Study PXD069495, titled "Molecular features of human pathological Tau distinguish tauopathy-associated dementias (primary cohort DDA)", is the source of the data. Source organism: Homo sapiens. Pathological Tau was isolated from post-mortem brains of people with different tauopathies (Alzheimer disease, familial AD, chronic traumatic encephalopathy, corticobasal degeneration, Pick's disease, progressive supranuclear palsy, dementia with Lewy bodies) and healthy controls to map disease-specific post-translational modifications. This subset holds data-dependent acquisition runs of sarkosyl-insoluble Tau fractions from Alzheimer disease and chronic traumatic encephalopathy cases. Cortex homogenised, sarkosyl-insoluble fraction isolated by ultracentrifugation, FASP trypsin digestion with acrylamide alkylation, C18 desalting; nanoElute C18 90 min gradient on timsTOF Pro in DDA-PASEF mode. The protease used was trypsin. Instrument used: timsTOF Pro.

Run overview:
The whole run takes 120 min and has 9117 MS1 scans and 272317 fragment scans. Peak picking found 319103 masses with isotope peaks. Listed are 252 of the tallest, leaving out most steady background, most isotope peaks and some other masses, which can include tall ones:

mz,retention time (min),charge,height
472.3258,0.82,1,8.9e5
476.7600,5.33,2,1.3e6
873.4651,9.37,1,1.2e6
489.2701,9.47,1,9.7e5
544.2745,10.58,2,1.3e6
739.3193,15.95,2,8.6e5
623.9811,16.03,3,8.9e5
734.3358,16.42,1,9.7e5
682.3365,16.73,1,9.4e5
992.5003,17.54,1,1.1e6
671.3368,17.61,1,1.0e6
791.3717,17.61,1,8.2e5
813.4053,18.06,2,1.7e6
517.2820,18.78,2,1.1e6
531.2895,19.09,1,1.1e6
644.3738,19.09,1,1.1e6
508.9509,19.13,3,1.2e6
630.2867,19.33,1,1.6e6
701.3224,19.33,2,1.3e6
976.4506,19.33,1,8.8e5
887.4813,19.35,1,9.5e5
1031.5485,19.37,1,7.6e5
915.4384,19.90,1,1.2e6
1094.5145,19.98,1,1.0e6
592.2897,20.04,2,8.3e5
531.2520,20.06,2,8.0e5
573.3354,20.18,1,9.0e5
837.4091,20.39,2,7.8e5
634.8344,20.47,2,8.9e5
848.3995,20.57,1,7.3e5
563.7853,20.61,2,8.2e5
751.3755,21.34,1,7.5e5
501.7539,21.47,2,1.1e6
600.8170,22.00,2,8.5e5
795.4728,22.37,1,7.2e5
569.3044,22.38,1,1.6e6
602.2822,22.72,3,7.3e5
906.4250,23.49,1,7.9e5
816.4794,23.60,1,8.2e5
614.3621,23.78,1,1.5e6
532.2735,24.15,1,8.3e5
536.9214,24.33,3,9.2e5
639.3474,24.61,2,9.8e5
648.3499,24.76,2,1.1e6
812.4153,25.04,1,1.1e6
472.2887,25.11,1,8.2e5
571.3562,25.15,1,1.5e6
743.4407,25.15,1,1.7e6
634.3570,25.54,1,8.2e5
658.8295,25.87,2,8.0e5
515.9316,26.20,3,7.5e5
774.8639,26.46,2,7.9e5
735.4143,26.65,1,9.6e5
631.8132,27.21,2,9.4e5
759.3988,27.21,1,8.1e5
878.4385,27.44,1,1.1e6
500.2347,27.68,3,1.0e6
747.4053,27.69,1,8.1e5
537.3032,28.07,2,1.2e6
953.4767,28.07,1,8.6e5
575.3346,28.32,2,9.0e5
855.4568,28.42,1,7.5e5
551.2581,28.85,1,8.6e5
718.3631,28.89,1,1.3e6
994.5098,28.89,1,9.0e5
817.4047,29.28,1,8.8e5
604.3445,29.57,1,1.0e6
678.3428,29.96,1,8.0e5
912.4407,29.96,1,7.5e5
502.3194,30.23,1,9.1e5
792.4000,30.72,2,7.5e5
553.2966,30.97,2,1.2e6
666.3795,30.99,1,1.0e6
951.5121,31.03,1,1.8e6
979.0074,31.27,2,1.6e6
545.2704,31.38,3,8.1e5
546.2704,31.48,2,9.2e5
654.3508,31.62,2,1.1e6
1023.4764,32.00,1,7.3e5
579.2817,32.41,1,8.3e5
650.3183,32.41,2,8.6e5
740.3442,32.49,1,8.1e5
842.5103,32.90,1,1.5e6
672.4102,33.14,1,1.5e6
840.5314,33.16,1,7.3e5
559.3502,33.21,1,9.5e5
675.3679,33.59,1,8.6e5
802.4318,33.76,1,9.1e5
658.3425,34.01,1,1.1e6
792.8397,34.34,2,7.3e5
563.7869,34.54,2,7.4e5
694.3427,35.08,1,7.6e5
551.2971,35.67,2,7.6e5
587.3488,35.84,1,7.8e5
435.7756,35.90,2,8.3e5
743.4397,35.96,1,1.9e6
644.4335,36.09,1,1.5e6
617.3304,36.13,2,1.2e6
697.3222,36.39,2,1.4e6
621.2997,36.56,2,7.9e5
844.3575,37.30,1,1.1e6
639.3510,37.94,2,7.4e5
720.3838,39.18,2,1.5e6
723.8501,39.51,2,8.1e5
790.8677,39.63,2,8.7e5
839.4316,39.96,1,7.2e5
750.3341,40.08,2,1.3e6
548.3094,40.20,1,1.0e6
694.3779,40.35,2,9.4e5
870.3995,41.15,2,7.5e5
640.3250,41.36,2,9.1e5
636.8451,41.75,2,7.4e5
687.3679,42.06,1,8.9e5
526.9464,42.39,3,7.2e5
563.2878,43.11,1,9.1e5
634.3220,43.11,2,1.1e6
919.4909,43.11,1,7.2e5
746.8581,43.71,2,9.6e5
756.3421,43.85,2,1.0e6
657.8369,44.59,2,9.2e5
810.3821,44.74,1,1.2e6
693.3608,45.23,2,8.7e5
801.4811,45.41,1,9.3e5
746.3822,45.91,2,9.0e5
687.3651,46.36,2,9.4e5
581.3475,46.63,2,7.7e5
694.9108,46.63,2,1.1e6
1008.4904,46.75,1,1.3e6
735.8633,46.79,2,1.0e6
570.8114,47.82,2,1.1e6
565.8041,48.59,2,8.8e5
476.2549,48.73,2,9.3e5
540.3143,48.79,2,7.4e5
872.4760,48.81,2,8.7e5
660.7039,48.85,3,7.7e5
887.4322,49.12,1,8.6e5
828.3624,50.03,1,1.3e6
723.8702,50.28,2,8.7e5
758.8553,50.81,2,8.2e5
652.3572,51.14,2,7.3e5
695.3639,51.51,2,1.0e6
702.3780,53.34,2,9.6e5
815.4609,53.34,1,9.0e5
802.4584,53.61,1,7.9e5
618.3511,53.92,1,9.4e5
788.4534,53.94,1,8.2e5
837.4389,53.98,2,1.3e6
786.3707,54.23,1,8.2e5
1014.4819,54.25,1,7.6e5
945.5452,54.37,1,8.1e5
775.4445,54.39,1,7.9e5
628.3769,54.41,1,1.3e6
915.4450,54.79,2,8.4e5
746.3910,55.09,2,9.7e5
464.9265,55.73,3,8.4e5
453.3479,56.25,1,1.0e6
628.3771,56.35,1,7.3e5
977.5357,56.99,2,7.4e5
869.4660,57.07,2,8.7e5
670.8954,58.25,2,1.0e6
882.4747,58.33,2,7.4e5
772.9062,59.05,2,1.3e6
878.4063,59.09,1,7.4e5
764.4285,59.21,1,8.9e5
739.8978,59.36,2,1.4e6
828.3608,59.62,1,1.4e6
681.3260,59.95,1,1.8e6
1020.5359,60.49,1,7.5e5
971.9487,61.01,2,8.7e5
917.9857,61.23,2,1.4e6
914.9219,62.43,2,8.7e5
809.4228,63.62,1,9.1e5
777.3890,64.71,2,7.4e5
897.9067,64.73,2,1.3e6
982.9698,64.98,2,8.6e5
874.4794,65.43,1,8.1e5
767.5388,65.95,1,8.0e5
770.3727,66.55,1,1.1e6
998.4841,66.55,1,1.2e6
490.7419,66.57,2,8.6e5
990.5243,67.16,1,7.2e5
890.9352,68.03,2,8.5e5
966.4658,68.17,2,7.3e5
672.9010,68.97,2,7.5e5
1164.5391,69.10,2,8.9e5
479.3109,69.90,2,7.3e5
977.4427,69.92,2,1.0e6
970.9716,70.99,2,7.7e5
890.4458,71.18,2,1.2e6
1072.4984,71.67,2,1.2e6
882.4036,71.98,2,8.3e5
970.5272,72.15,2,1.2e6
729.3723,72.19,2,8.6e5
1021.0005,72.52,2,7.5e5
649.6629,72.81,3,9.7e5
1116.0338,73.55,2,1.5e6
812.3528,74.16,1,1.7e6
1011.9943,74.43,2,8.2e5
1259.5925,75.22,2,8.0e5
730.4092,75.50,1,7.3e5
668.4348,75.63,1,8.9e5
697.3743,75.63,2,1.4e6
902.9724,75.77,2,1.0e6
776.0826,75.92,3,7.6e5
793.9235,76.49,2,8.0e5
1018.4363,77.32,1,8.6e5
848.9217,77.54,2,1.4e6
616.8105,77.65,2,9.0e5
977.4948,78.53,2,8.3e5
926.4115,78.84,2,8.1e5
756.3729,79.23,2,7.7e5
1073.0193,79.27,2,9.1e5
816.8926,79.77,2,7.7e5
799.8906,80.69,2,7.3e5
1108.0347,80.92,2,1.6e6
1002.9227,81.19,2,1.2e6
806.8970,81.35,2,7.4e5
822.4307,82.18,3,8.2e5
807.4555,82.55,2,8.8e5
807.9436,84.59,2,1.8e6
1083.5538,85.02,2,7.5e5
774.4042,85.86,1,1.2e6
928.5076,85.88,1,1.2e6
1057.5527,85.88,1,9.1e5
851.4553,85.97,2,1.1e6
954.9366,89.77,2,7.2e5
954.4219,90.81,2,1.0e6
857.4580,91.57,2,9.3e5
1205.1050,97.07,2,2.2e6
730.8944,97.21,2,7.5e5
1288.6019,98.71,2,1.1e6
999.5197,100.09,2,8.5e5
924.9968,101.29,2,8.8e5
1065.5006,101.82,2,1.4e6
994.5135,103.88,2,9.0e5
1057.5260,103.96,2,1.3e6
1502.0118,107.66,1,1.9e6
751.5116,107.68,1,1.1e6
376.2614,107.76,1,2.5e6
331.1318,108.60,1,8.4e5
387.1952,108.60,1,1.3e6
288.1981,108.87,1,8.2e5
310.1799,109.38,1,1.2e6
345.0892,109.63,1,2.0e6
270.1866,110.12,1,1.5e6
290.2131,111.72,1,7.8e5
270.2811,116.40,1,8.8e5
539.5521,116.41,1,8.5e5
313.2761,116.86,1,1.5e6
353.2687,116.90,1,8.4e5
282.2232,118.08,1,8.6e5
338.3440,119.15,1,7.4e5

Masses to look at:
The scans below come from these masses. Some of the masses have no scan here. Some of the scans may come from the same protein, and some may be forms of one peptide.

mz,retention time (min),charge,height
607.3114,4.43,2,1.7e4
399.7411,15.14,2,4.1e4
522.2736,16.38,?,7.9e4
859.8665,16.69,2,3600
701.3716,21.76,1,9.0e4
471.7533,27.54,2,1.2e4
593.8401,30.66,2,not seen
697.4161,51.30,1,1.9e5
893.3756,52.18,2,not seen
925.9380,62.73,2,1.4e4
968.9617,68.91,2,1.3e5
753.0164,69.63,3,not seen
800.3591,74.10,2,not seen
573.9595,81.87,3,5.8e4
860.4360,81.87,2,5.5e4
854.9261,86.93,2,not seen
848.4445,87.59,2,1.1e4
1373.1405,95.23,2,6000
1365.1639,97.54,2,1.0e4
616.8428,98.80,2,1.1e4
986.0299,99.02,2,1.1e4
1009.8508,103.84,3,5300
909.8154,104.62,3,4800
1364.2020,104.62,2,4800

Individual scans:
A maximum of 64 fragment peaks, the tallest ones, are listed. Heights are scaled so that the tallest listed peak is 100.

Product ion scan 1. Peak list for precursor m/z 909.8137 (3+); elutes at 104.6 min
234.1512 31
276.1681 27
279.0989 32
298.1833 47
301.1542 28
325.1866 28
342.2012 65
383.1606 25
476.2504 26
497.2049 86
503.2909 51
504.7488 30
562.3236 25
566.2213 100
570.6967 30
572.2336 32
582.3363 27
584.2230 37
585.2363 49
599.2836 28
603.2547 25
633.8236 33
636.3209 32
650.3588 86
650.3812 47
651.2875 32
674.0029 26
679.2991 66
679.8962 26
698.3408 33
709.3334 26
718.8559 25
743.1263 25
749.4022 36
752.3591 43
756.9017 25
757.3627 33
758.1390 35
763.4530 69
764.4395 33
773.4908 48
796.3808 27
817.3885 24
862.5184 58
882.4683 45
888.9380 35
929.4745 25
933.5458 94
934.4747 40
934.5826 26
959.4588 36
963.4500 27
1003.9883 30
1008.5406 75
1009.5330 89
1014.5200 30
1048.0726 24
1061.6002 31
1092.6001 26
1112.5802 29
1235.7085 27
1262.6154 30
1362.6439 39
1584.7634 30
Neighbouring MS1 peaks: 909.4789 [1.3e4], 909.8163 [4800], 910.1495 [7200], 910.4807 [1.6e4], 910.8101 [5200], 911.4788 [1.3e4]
Leading candidate: LDTLC(+71.04)DLYETLTITQAVIFINTR [0.45] / LDTLC(+71.04)DLYETLTITQAVIFLNTR [0.45]
I/L variants: identical fragment masses.
Protein: Eukaryotic initiation factor 4A-I (EIF4A1, P60842) (or a close relative)
Ion assignments (top candidate):
- y2+, 276.1681
- y4+, 503.2909
- b5-H2O+, 599.2836
- y5+, 650.3588
- y12-H2O++, 679.8962
- y6+, 763.4530
- y7+, 862.5184
- y8+, 933.5458
- y9+, 1061.6002

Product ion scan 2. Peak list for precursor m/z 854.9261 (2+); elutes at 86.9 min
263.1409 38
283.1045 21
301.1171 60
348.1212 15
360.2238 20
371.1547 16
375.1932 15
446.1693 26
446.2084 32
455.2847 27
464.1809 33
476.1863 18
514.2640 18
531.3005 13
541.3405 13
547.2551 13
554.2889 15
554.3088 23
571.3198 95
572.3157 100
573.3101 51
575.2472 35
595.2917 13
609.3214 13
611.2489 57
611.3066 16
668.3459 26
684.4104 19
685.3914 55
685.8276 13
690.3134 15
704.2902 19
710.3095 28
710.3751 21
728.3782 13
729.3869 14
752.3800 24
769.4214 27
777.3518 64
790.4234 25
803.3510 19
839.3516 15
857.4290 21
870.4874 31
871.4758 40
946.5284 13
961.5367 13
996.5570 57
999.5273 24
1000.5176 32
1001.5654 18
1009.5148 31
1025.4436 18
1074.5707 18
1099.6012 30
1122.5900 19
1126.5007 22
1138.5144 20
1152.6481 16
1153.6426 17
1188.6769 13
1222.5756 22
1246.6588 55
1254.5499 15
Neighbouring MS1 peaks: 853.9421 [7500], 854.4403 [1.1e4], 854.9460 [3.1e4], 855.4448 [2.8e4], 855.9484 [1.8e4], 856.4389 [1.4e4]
Leading candidate: ELIVQWYPFDENR [0.90]
Protein: Sacsin (SACS, Q9NZJ4)
Ion assignments:
- b4+, 455.2847
- b6+, 769.4214
- y6+, 777.3518
- y8+, 1126.5007
- y9+, 1254.5499

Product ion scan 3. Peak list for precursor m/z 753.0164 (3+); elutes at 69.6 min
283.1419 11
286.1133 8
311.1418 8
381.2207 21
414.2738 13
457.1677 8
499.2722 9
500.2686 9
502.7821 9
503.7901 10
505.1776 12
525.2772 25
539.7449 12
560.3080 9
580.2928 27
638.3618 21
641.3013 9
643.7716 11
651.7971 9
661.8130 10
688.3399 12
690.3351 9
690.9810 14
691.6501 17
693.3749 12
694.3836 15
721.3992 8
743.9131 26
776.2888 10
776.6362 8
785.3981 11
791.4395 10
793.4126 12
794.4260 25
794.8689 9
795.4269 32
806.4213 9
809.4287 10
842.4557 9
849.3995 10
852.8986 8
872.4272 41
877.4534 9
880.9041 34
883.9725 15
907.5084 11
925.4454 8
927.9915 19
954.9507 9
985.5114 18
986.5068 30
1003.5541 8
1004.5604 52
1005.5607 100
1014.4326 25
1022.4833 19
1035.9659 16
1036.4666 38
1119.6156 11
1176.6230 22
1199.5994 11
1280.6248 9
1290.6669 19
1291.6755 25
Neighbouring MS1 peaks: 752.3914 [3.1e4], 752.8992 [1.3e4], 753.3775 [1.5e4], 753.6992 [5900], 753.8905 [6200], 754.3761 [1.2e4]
Leading candidate: SVYFGDSC(+71.04)QDVLSM(+15.99)LGSPHK [0.99]
Protein: Phagosome assembly factor 1 (PHAF1, Q9BSU1)
Ion assignments:
- y3+, 381.2207
- y5+, 525.2772
- y6+, 638.3618
- y18+++, 690.9810
- y7-CH4SO+, 721.3992
- y7+, 785.3981
- y14++, 794.8689
- y8+, 872.4272
- y16++, 880.9041
- y9+, 985.5114
- y18++, 1035.9659
- y18++ isotope, 1036.4666
- y11+, 1199.5994

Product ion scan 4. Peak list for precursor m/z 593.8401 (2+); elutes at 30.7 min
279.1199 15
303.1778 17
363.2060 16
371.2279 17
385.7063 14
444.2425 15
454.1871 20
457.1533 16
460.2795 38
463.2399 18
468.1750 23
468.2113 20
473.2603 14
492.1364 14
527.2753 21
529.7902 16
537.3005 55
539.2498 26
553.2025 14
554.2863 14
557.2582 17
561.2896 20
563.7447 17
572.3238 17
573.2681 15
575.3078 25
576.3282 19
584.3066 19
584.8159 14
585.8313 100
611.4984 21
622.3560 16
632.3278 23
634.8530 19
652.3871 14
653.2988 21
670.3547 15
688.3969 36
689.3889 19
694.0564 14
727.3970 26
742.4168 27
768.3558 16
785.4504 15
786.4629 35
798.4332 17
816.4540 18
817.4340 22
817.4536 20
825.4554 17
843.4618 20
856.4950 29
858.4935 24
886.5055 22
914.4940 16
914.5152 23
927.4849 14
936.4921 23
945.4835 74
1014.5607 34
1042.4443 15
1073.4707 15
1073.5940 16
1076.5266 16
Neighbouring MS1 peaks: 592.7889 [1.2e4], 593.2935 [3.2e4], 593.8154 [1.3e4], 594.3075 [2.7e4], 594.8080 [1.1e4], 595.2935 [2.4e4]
Leading candidate: LKEQLDALEK [0.99]
Protein: Intersectin-2 (ITSN2, Q9NZM3)
Ion assignments:
- b3+, 371.2279
- y4+, 460.2795
- y8++, 473.2603
- y9++, 537.3005
- y5+, 575.3078
- y6+, 688.3969
- b6+, 727.3970
- b7+, 798.4332
- y7+, 816.4540
- y8-H2O+, 927.4849
- y8+, 945.4835
- y9+, 1073.5940

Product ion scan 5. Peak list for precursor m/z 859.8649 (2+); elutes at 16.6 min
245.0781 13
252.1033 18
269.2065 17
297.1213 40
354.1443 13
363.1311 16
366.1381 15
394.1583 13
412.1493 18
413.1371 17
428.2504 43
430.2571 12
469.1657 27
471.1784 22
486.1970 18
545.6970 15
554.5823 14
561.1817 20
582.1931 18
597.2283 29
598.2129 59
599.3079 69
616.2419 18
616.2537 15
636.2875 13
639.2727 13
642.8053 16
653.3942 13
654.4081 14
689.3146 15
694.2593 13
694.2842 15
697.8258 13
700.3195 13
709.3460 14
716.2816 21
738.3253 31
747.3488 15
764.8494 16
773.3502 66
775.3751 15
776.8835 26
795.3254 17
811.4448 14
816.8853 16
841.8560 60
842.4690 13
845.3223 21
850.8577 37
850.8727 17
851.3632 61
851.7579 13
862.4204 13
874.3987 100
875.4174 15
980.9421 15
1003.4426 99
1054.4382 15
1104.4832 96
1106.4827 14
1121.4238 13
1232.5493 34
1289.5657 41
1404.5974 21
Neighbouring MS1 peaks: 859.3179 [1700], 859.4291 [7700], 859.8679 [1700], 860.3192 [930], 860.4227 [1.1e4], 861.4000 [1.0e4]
Leading candidate: ENADGQTETC(+71.04)TTYSK [0.99]
Protein: Phagosome assembly factor 1 (PHAF1, Q9BSU1)
Ion assignments:
- b3-H2O+, 297.1213
- b4-H2O+, 412.1493
- b4-NH3+, 413.1371
- b5-H2O+, 469.1657
- b6-H2O+, 597.2283
- b6-NH3+, 598.2129
- y5+, 599.3079
- y11-H2O++, 636.2875
- y12-NH3++, 694.2842
- b7+, 716.2816
- y13++, 738.3253
- y6+, 773.3502
- y14++, 795.3254
- b8+, 845.3223
- parent-H2O++, 850.8577
- parent-NH3++, 851.3632
- y7+, 874.3987
- y8+, 1003.4426
- y9+, 1104.4832
- y10+, 1232.5493
- y11+, 1289.5657
- y12+, 1404.5974

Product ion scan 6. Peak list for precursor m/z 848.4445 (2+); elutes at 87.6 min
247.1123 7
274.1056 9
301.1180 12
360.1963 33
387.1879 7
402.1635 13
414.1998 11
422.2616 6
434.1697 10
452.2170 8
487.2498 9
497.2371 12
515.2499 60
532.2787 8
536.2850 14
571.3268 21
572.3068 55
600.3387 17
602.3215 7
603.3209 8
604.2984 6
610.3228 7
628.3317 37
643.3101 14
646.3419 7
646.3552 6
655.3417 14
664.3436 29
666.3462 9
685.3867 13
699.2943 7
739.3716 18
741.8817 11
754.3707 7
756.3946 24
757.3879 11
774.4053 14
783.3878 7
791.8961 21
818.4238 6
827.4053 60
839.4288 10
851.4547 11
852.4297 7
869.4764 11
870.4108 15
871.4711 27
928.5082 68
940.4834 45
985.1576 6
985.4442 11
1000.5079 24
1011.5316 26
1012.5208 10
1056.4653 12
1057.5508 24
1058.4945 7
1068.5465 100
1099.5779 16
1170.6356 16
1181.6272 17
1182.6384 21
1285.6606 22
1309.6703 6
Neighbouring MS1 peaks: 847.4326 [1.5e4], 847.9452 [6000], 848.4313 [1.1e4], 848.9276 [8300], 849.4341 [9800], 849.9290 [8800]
Leading candidate: GRPC(+71.04)TQLQLLNPER [0.75] / GRPC(+71.04)TQLLQLNPER [0.15]
Two adjacent residues could be the other way round.
Protein: Sacsin (SACS, Q9NZJ4), if the peptide is right
Ion assignments (top candidate):
- y4-H2O+, 497.2371
- y4+, 515.2499
- y5-H2O+, 610.3228
- y5+, 628.3317
- y12++, 741.8817
- b7+, 827.4053
- parent-H2O++, 839.4288
- y7-H2O+, 851.4547
- y7+, 869.4764
- b9+, 1068.5465
- b10+, 1181.6272
- b10+ isotope, 1182.6384

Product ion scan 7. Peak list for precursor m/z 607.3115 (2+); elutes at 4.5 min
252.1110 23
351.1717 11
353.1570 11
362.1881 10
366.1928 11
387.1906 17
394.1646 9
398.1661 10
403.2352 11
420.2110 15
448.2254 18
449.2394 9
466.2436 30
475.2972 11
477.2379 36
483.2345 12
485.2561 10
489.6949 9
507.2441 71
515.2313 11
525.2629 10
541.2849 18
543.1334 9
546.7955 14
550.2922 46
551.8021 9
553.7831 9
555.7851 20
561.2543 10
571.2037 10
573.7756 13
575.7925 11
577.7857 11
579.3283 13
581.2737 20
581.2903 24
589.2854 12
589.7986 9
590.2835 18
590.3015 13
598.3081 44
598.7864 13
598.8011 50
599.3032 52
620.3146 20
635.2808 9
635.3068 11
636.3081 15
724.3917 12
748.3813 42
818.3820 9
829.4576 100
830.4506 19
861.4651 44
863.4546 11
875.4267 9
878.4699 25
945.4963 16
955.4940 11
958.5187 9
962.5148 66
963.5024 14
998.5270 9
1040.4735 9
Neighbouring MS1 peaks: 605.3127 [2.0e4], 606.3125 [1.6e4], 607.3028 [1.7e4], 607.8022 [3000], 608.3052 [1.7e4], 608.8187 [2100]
Leading candidate: NHTLLQSSEGK [0.99]
Protein: Sacsin (SACS, Q9NZJ4)
Ion assignments:
- b2+, 252.1110
- b3+, 353.1570
- y4+, 420.2110
- b4-H2O+, 448.2254
- b4+, 466.2436
- y5+, 507.2441
- b10-H2O++, 525.2629
- y10-H2O++, 541.2849
- y10++, 550.2922
- b5+, 579.3283
- parent-H2O++, 598.3081
- parent-NH3++, 598.8011
- parent-NH3++ isotope, 599.3032
- y6+, 635.3068
- y7+, 748.3813
- y8+, 861.4651
- b8-H2O+, 863.4546
- y9-NH3+, 945.4963
- y9+, 962.5148

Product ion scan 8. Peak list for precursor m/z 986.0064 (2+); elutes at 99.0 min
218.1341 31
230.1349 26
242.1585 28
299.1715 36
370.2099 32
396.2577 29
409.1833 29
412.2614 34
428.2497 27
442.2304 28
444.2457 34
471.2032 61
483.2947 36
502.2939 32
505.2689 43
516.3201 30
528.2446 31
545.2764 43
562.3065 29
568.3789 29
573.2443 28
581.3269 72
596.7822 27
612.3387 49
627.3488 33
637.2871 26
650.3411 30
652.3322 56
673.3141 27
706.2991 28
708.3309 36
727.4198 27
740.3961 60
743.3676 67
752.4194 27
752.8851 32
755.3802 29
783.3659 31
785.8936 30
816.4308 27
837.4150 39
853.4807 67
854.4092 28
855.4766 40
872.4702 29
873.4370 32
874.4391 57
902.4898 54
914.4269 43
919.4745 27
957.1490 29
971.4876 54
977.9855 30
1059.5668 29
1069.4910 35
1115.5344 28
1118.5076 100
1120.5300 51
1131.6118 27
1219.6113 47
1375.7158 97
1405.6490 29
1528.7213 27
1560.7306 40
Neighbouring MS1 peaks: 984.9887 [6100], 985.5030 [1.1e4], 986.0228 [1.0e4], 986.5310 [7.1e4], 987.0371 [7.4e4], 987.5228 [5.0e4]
Leading candidate: GQLLAEQLGFDFFEASAK [0.99]
Protein: Ras-related protein Rab-3B (RAB3B, P20337)
Ion assignments:
- b3+, 299.1715
- b4+, 412.2614
- LAEQ internal, 442.2304
- b5+, 483.2947
- y5+, 505.2689
- b6+, 612.3387
- y6+, 652.3322
- b7+, 740.3961
- b8+, 853.4807
- y8+, 914.4269
- y10+, 1118.5076

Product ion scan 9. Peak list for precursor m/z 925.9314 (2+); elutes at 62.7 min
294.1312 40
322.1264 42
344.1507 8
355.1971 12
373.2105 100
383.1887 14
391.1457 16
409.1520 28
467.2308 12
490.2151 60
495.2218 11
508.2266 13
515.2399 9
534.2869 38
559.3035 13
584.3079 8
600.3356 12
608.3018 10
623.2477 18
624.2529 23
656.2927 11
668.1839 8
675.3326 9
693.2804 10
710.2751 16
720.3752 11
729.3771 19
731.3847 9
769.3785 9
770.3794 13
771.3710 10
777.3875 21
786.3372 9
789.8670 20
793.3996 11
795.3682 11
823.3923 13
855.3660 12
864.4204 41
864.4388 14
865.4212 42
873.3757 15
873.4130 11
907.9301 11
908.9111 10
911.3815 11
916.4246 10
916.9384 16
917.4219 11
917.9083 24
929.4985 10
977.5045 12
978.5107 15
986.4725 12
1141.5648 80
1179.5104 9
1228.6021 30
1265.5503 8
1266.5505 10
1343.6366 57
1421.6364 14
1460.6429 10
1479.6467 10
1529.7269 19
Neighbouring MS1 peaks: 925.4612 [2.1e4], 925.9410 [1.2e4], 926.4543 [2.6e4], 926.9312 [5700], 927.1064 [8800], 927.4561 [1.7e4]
Leading candidate: C(+71.04)FSVDSPDSLENIPEK [0.99]
Protein: Rho-related GTP-binding protein RhoB (RHOB, P62745)
Ion assignments:
- a2+, 294.1312
- b2+, 322.1264
- y3-H2O+, 355.1971
- y3+, 373.2105
- b3-H2O+, 391.1457
- b3+, 409.1520
- b4-H2O+, 490.2151
- b4+, 508.2266
- y5+, 600.3356
- b5+, 623.2477
- PDSLEN internal, 656.2927
- b6+, 710.2751
- y6+, 729.3771
- parent-H2O++, 916.9384
- parent-NH3++, 917.4219
- y8+, 929.4985
- y10+, 1141.5648
- y11+, 1228.6021
- y12+, 1343.6366
- b13-H2O+, 1460.6429
- y14+, 1529.7269

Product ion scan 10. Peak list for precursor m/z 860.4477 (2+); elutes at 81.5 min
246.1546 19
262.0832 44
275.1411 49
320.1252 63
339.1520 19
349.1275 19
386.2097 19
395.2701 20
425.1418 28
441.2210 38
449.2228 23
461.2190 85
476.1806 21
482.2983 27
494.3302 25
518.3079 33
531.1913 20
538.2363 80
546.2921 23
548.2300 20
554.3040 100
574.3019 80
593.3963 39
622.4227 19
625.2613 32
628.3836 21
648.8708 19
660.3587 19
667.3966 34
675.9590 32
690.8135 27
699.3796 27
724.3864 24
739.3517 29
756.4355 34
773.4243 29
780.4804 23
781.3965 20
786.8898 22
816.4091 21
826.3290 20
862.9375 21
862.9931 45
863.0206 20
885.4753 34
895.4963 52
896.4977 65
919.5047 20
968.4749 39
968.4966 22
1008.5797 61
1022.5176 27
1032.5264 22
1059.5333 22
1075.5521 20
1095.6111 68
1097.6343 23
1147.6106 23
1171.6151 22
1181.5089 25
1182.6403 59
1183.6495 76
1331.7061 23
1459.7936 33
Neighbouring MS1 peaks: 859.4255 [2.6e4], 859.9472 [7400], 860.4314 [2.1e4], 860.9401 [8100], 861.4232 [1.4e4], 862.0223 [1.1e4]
Leading candidate: SC(+71.04)YLSSLDLLLEHR [0.99]
Protein: ADP-ribose glycohydrolase MACROD1 (MACROD1, Q9BQ69)
Ion assignments:
- b2+, 262.0832
- b3+, 425.1418
- y3+, 441.2210
- b4+, 538.2363
- y4+, 554.3040
- b5+, 625.2613
- y5+, 667.3966
- y6+, 780.4804
- y7+, 895.4963
- y8+, 1008.5797
- y9+, 1095.6111
- y10+, 1182.6403
- y10+ isotope, 1183.6495

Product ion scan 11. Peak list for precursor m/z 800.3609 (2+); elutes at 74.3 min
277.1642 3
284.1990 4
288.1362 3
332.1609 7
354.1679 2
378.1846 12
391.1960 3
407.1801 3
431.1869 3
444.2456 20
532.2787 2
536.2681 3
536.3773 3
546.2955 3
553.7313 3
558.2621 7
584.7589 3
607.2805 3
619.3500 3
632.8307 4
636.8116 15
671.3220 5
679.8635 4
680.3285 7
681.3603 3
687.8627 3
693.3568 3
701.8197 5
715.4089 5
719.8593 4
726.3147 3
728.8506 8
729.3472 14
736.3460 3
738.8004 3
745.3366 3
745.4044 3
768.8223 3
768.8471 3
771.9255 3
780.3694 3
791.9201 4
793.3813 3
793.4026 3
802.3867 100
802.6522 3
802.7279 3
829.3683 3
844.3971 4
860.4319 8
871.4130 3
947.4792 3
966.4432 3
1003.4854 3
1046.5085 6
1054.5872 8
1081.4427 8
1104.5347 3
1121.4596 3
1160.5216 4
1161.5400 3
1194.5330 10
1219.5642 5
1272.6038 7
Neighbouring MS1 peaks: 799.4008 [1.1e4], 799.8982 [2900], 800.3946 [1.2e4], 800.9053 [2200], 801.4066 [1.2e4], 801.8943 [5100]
Leading candidate: (+27.99)-MFVLDEADEM(+15.99)LSR [0.35]
Protein: Eukaryotic initiation factor 4A-I (EIF4A1, P60842) (or a close relative), if the peptide is right
Ion assignments:
- a3+, 378.1846
- b6-H2O+, 745.3366
- y9+, 1081.4427
- y10+, 1194.5330

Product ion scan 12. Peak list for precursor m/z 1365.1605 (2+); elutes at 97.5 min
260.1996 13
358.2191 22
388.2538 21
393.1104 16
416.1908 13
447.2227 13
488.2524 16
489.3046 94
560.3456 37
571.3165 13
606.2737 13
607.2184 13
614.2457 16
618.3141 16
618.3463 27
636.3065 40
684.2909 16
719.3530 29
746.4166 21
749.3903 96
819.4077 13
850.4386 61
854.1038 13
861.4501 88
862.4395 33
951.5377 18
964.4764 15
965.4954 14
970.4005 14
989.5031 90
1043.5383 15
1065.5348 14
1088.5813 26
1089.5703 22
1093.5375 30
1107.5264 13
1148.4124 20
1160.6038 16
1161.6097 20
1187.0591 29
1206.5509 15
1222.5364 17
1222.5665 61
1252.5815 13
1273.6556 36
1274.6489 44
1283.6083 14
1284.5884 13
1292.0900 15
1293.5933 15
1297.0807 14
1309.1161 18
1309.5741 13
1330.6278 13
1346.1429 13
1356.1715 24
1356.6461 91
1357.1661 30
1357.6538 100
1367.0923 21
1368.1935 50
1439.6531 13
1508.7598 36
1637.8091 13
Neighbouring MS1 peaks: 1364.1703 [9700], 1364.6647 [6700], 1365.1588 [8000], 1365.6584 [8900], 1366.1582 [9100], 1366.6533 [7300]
Leading candidate: ILMYDITNEESFNAVQDWATQIK [0.99]
Protein: Ras-related protein Rab-3B (RAB3B, P20337)
Ion assignments:
- y2+, 260.1996
- b3+, 358.2191
- y3+, 388.2538
- y4+, 489.3046
- y5+, 560.3456
- b5+, 636.3065
- y6+, 746.4166
- b6+, 749.3903
- b7+, 850.4386
- y7+, 861.4501
- b8+, 964.4764
- y8+, 989.5031
- a9+, 1065.5348
- y9+, 1088.5813
- b9+, 1093.5375
- b10+, 1222.5665
- y11+, 1273.6556
- y11+ isotope, 1274.6489
- b11+, 1309.5741
- parent-H2O++, 1356.1715
- parent-NH3++, 1356.6461
- b12-NH3+, 1439.6531

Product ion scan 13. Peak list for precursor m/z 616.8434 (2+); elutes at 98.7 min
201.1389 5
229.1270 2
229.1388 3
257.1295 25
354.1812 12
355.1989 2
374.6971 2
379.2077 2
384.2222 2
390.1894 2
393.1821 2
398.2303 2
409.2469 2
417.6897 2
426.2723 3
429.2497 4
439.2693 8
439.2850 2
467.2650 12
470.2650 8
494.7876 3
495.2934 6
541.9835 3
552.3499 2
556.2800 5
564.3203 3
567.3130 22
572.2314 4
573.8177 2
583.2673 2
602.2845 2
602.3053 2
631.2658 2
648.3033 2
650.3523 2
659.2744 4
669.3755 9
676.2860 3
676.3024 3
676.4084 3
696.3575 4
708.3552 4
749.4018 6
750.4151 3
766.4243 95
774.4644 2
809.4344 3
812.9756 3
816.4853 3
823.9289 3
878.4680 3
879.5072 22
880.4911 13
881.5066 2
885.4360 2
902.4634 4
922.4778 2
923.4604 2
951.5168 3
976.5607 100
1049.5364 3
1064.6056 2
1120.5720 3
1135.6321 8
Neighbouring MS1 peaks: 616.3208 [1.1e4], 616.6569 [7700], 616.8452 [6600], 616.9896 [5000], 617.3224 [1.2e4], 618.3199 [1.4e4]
Leading candidate: unidentified

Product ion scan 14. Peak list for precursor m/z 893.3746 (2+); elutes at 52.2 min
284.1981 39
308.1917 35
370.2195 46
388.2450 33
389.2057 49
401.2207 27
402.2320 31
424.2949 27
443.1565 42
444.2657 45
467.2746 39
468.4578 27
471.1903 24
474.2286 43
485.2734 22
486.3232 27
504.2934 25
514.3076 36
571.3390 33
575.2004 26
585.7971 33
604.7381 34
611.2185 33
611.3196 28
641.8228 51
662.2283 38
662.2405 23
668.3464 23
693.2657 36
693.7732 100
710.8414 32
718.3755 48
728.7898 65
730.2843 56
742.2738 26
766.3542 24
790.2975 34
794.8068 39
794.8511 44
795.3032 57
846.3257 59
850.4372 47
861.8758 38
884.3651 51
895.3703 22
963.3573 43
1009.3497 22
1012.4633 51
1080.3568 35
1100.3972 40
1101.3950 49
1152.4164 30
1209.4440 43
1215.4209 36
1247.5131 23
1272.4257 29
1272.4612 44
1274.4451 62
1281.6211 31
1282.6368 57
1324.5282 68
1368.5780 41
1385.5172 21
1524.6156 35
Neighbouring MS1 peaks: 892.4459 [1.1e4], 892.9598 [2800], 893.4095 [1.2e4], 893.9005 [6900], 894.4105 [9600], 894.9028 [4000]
Leading candidate: VVMALGDYM(+15.99)GASC(+71.04)HAC(+71.04) [0.99]
Protein: Eukaryotic initiation factor 4A-I (EIF4A1, P60842)
Ion assignments:
- b4+, 401.2207
- b5+, 514.3076
- y4+, 575.2004
- y5+, 662.2405
- b7-H2O+, 668.3464
- y12++, 693.2657
- y13++, 728.7898
- y7+, 790.2975
- parent-H2O++, 884.3651
- y9+, 1100.3972
- y9+ isotope, 1101.3950
- y10+, 1215.4209
- y11+, 1272.4612
- y12+, 1385.5172

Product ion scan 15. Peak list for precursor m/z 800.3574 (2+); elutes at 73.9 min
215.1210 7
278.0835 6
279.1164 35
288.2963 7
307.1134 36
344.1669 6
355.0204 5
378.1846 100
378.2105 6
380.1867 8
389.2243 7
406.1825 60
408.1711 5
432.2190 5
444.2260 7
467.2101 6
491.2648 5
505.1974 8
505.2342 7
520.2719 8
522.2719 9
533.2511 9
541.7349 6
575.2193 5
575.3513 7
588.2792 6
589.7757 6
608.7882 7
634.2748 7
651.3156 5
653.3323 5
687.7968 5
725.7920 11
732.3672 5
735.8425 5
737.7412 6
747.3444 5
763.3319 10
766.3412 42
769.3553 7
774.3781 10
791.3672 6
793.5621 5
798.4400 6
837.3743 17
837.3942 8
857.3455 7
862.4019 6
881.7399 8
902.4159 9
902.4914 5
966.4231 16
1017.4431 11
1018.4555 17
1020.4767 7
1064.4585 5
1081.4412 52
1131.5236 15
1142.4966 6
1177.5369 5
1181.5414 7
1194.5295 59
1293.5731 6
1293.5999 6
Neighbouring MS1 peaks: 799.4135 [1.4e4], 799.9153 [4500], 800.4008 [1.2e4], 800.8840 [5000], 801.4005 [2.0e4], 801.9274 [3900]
Leading candidate: (+27.99)-MFVLDEADEM(+15.99)LSR [0.85]
Protein: Eukaryotic initiation factor 4A-I (EIF4A1, P60842) (or a close relative)
Ion assignments:
- a2+, 279.1164
- b2+, 307.1134
- a3+, 378.1846
- b3+, 406.1825
- DEM(+15.99)L internal, 505.1974
- y4+, 522.2719
- y5+, 651.3156
- b6+, 763.3319
- y6+, 766.3412
- y7+, 837.3743
- y8+, 966.4231
- y9-CH4SO+, 1017.4431
- y9+, 1081.4412
- y10+, 1194.5295
- y11+, 1293.5999

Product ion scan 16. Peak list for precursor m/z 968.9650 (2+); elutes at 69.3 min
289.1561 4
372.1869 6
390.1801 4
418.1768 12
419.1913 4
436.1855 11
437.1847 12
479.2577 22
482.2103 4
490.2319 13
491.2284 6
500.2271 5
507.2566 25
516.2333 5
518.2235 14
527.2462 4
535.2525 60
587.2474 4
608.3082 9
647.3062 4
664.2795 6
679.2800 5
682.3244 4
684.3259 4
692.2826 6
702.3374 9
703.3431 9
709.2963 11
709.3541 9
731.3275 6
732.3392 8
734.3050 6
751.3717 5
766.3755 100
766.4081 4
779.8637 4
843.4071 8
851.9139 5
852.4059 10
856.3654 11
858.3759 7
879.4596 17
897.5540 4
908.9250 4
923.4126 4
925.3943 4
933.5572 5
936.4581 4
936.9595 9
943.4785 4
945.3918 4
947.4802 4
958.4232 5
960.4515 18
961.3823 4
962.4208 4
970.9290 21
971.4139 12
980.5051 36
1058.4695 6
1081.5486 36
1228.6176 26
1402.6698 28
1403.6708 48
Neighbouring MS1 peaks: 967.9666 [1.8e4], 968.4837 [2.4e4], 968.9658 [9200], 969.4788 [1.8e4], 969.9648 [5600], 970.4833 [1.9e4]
Leading candidate: YASNVC(+71.04)FTTLGTEFGQK [0.99]
Protein: Sacsin (SACS, Q9NZJ4)
Ion assignments:
- ASNV internal, 372.1869
- b4-H2O+, 418.1768
- b4+, 436.1855
- y4+, 479.2577
- a5+, 507.2566
- b5-NH3+, 518.2235
- b5+, 535.2525
- y5+, 608.3082
- b6-NH3+, 692.2826
- b6+, 709.2963
- y6+, 709.3541
- y13++, 751.3717
- y7+, 766.3755
- y15-NH3++, 843.4071
- y15++, 851.9139
- b7+, 856.3654
- y8+, 879.4596
- parent-NH3++, 960.4515
- y9+, 980.5051
- b9+, 1058.4695
- y10+, 1081.5486
- y11+, 1228.6176
- y12+, 1402.6698
- y12+ isotope, 1403.6708

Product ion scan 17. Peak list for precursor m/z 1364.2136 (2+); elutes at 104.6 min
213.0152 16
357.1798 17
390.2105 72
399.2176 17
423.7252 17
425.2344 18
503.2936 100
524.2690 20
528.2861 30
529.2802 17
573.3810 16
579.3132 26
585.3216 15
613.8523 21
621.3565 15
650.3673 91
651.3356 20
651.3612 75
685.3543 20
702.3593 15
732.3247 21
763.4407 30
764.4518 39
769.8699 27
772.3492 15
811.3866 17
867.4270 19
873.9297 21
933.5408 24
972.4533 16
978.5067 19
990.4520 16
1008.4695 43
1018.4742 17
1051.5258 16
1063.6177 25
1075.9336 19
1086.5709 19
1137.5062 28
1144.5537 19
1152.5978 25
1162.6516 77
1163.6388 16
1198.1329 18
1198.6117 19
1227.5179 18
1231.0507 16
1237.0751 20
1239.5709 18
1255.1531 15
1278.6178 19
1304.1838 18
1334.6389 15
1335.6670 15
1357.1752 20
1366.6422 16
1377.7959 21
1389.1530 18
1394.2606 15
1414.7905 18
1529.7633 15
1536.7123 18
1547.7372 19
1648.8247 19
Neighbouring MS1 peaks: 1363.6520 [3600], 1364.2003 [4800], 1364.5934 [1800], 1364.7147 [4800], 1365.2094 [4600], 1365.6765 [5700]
Leading candidate: LDTLC(+71.04)DLYETLTITQAVIFINTR [0.45] / LDTLC(+71.04)DLYETLTITQAVIFLNTR [0.45]
I/L variants: identical fragment masses.
Protein: Eukaryotic initiation factor 4A-I (EIF4A1, P60842) (or a close relative)
Ion assignments (top candidate):
- y3+, 390.2105
- b4-H2O+, 425.2344
- y4+, 503.2936
- y5+, 650.3673
- b6+, 732.3247
- y6+, 763.4407
- y8+, 933.5408
- b8-H2O+, 990.4520
- b8+, 1008.4695
- b9+, 1137.5062
- y10+, 1162.6516
- b13-H2O+, 1547.7372
- b14-H2O+, 1648.8247

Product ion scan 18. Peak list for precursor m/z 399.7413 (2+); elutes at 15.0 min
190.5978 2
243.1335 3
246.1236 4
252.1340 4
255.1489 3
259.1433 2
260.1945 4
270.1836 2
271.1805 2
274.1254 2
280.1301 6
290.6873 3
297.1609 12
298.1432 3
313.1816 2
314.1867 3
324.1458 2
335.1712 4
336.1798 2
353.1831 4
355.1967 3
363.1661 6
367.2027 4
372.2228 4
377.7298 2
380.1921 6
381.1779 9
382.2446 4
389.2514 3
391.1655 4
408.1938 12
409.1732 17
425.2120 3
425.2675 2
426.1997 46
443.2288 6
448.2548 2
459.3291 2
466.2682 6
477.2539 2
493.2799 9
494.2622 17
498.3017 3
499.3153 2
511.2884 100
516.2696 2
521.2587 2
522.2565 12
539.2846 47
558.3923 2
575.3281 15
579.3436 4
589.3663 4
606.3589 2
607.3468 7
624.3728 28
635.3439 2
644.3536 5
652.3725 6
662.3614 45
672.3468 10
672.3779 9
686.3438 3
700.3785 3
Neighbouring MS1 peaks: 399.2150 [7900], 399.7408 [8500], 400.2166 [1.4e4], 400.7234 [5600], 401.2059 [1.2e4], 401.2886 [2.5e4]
Leading candidate: unassigned

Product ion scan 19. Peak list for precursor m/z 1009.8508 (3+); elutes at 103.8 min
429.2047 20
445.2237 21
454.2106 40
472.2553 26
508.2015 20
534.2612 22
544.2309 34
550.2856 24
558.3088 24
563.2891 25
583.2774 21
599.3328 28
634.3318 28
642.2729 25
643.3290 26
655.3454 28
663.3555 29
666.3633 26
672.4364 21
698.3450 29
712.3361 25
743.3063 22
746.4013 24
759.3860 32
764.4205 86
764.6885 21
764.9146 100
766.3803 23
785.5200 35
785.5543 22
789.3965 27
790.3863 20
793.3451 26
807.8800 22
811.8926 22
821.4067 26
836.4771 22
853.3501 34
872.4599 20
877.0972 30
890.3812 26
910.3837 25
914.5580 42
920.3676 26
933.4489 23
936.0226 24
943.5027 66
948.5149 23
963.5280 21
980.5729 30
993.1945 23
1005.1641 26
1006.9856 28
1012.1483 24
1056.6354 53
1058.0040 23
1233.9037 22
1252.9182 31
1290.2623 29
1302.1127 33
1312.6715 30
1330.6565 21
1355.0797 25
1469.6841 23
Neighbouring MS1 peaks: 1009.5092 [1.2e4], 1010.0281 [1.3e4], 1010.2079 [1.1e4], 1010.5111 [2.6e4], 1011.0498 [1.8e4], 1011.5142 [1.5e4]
Leading candidate: SVAFPC(+71.04)ISTGVFGYPC(+71.04)EAAAEIVLATLR [0.60]
Protein: ADP-ribose glycohydrolase MACROD1 (MACROD1, Q9BQ69), if the peptide is right
Ion assignments:
- y6+, 672.4364
- y14++, 764.4205
- y7+, 785.5200
- b7+, 789.3965
- y8+, 914.5580
- y10+, 1056.6354

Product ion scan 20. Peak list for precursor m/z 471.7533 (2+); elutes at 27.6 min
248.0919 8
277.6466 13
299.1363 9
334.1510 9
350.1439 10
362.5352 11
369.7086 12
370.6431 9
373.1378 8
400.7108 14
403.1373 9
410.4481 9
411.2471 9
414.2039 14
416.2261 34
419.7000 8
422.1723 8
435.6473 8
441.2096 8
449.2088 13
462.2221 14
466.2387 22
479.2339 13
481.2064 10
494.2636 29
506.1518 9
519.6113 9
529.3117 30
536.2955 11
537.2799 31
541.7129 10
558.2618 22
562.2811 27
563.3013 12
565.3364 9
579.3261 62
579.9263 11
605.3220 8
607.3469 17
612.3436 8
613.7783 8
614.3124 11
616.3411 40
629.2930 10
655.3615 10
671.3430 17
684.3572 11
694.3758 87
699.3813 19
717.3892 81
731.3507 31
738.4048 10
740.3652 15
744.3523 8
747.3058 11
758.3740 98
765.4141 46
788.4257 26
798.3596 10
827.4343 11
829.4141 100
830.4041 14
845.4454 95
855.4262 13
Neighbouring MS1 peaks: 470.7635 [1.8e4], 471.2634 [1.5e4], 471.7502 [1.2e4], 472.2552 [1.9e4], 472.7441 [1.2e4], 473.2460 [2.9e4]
Leading candidate: PGATSISPGR [0.99]
Protein: Sacsin (SACS, Q9NZJ4)
Ion assignments:
- b5+, 414.2039
- y4+, 416.2261
- y5+, 529.3117
- b7+, 614.3124
- y6+, 616.3411
- y7-H2O+, 699.3813
- y7+, 717.3892
- y8+, 788.4257
- y9-H2O+, 827.4343
- y9+, 845.4454

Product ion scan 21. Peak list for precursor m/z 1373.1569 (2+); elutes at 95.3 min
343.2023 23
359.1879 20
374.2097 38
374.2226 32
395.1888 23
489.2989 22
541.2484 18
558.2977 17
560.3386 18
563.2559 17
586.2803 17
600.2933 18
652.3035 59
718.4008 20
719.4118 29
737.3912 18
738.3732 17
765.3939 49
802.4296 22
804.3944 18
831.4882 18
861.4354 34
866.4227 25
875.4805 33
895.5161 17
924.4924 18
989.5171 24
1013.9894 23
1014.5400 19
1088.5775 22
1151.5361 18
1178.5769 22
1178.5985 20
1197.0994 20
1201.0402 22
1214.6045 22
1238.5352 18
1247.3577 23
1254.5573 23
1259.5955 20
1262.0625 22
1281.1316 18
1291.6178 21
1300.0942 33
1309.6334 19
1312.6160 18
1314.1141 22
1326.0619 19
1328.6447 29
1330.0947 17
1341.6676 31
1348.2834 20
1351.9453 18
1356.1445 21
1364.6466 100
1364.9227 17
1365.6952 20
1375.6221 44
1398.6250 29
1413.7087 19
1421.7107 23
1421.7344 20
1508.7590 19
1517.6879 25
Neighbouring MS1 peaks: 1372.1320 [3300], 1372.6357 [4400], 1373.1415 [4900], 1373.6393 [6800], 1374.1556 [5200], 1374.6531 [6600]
Compared with scan 12, this peptide measures about 15.99 Da heavier. The peaks in common include that scan's y4+, y5+, y7+, y8+ and y9+. Moved by the same mass: scan 12's b3+ to 374.2097, b5+ to 652.3035, b6+ to 765.3939, b7+ to 866.4227.
Leading candidate: ILM(+15.99)YDITNEESFNAVQDWATQIK [0.85]
Protein: Ras-related protein Rab-3B (RAB3B, P20337)
Ion assignments:
- b3+, 374.2097
- y4+, 489.2989
- y5+, 560.3386
- b5+, 652.3035
- a6+, 737.3912
- b6+, 765.3939
- b7-CH4SO+, 802.4296
- y7+, 861.4354
- b7+, 866.4227
- y8+, 989.5171
- y9+, 1088.5775
- parent-NH3++, 1364.6466

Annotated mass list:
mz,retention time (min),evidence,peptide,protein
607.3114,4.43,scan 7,NHTLLQSSEGK,SACS
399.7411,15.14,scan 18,no label,-
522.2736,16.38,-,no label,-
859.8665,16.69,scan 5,ENADGQTETC(+71.04)TTYSK,PHAF1
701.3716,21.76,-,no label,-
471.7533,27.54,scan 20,PGATSISPGR,SACS
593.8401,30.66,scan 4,LKEQLDALEK,ITSN2
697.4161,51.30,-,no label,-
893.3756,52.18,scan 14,VVMALGDYM(+15.99)GASC(+71.04)HAC(+71.04),EIF4A1
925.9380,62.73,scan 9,C(+71.04)FSVDSPDSLENIPEK,RHOB
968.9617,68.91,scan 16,YASNVC(+71.04)FTTLGTEFGQK,SACS
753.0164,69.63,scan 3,SVYFGDSC(+71.04)QDVLSM(+15.99)LGSPHK,PHAF1
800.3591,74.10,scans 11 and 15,(+27.99)-MFVLDEADEM(+15.99)LSR,EIF4A1 (or a close relative)
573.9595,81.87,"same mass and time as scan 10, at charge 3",SC(+71.04)YLSSLDLLLEHR,MACROD1
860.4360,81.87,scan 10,SC(+71.04)YLSSLDLLLEHR,MACROD1
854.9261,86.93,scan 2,ELIVQWYPFDENR,SACS
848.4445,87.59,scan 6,GRPC(+71.04)TQLQLLNPER (uncertain),"SACS, if the peptide is right"
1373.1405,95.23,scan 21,ILM(+15.99)YDITNEESFNAVQDWATQIK,RAB3B
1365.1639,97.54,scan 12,ILMYDITNEESFNAVQDWATQIK,RAB3B
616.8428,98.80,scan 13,no label,-
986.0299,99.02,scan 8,GQLLAEQLGFDFFEASAK,RAB3B
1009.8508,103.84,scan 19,SVAFPC(+71.04)ISTGVFGYPC(+71.04)EAAAEIVLATLR (uncertain),"MACROD1, if the peptide is right"
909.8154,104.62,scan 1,LDTLC(+71.04)DLYETLTITQAVIFINTR (I or L uncertain),EIF4A1 (or a close relative)
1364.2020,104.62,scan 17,LDTLC(+71.04)DLYETLTITQAVIFINTR (I or L uncertain),EIF4A1 (or a close relative)

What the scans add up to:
- Scans 1, 14, 15 and 17: 3 peptides of Eukaryotic initiation factor 4A-I (EIF4A1, P60842). These scans cover residues 119-134, 178-190 and 260-282 of its 406 residues. 2 of the peptides could also come from a close relative. Scan 11 may belong here too.
- Scans 2, 7, 16 and 20: 4 peptides of Sacsin (SACS, Q9NZJ4). These scans cover residues 759-771, 1138-1148, 2509-2525 and 2656-2665 of its 4579 residues. Scan 6 may belong here too.
- Scans 3 and 5: 2 peptides of Phagosome assembly factor 1 (PHAF1, Q9BSU1). These scans cover residues 238-257 and 336-350 of its 422 residues.
- Scans 8, 12 and 21: 2 peptides of Ras-related protein Rab-3B (RAB3B, P20337). These scans cover residues 99-121 and 150-167 of its 219 residues.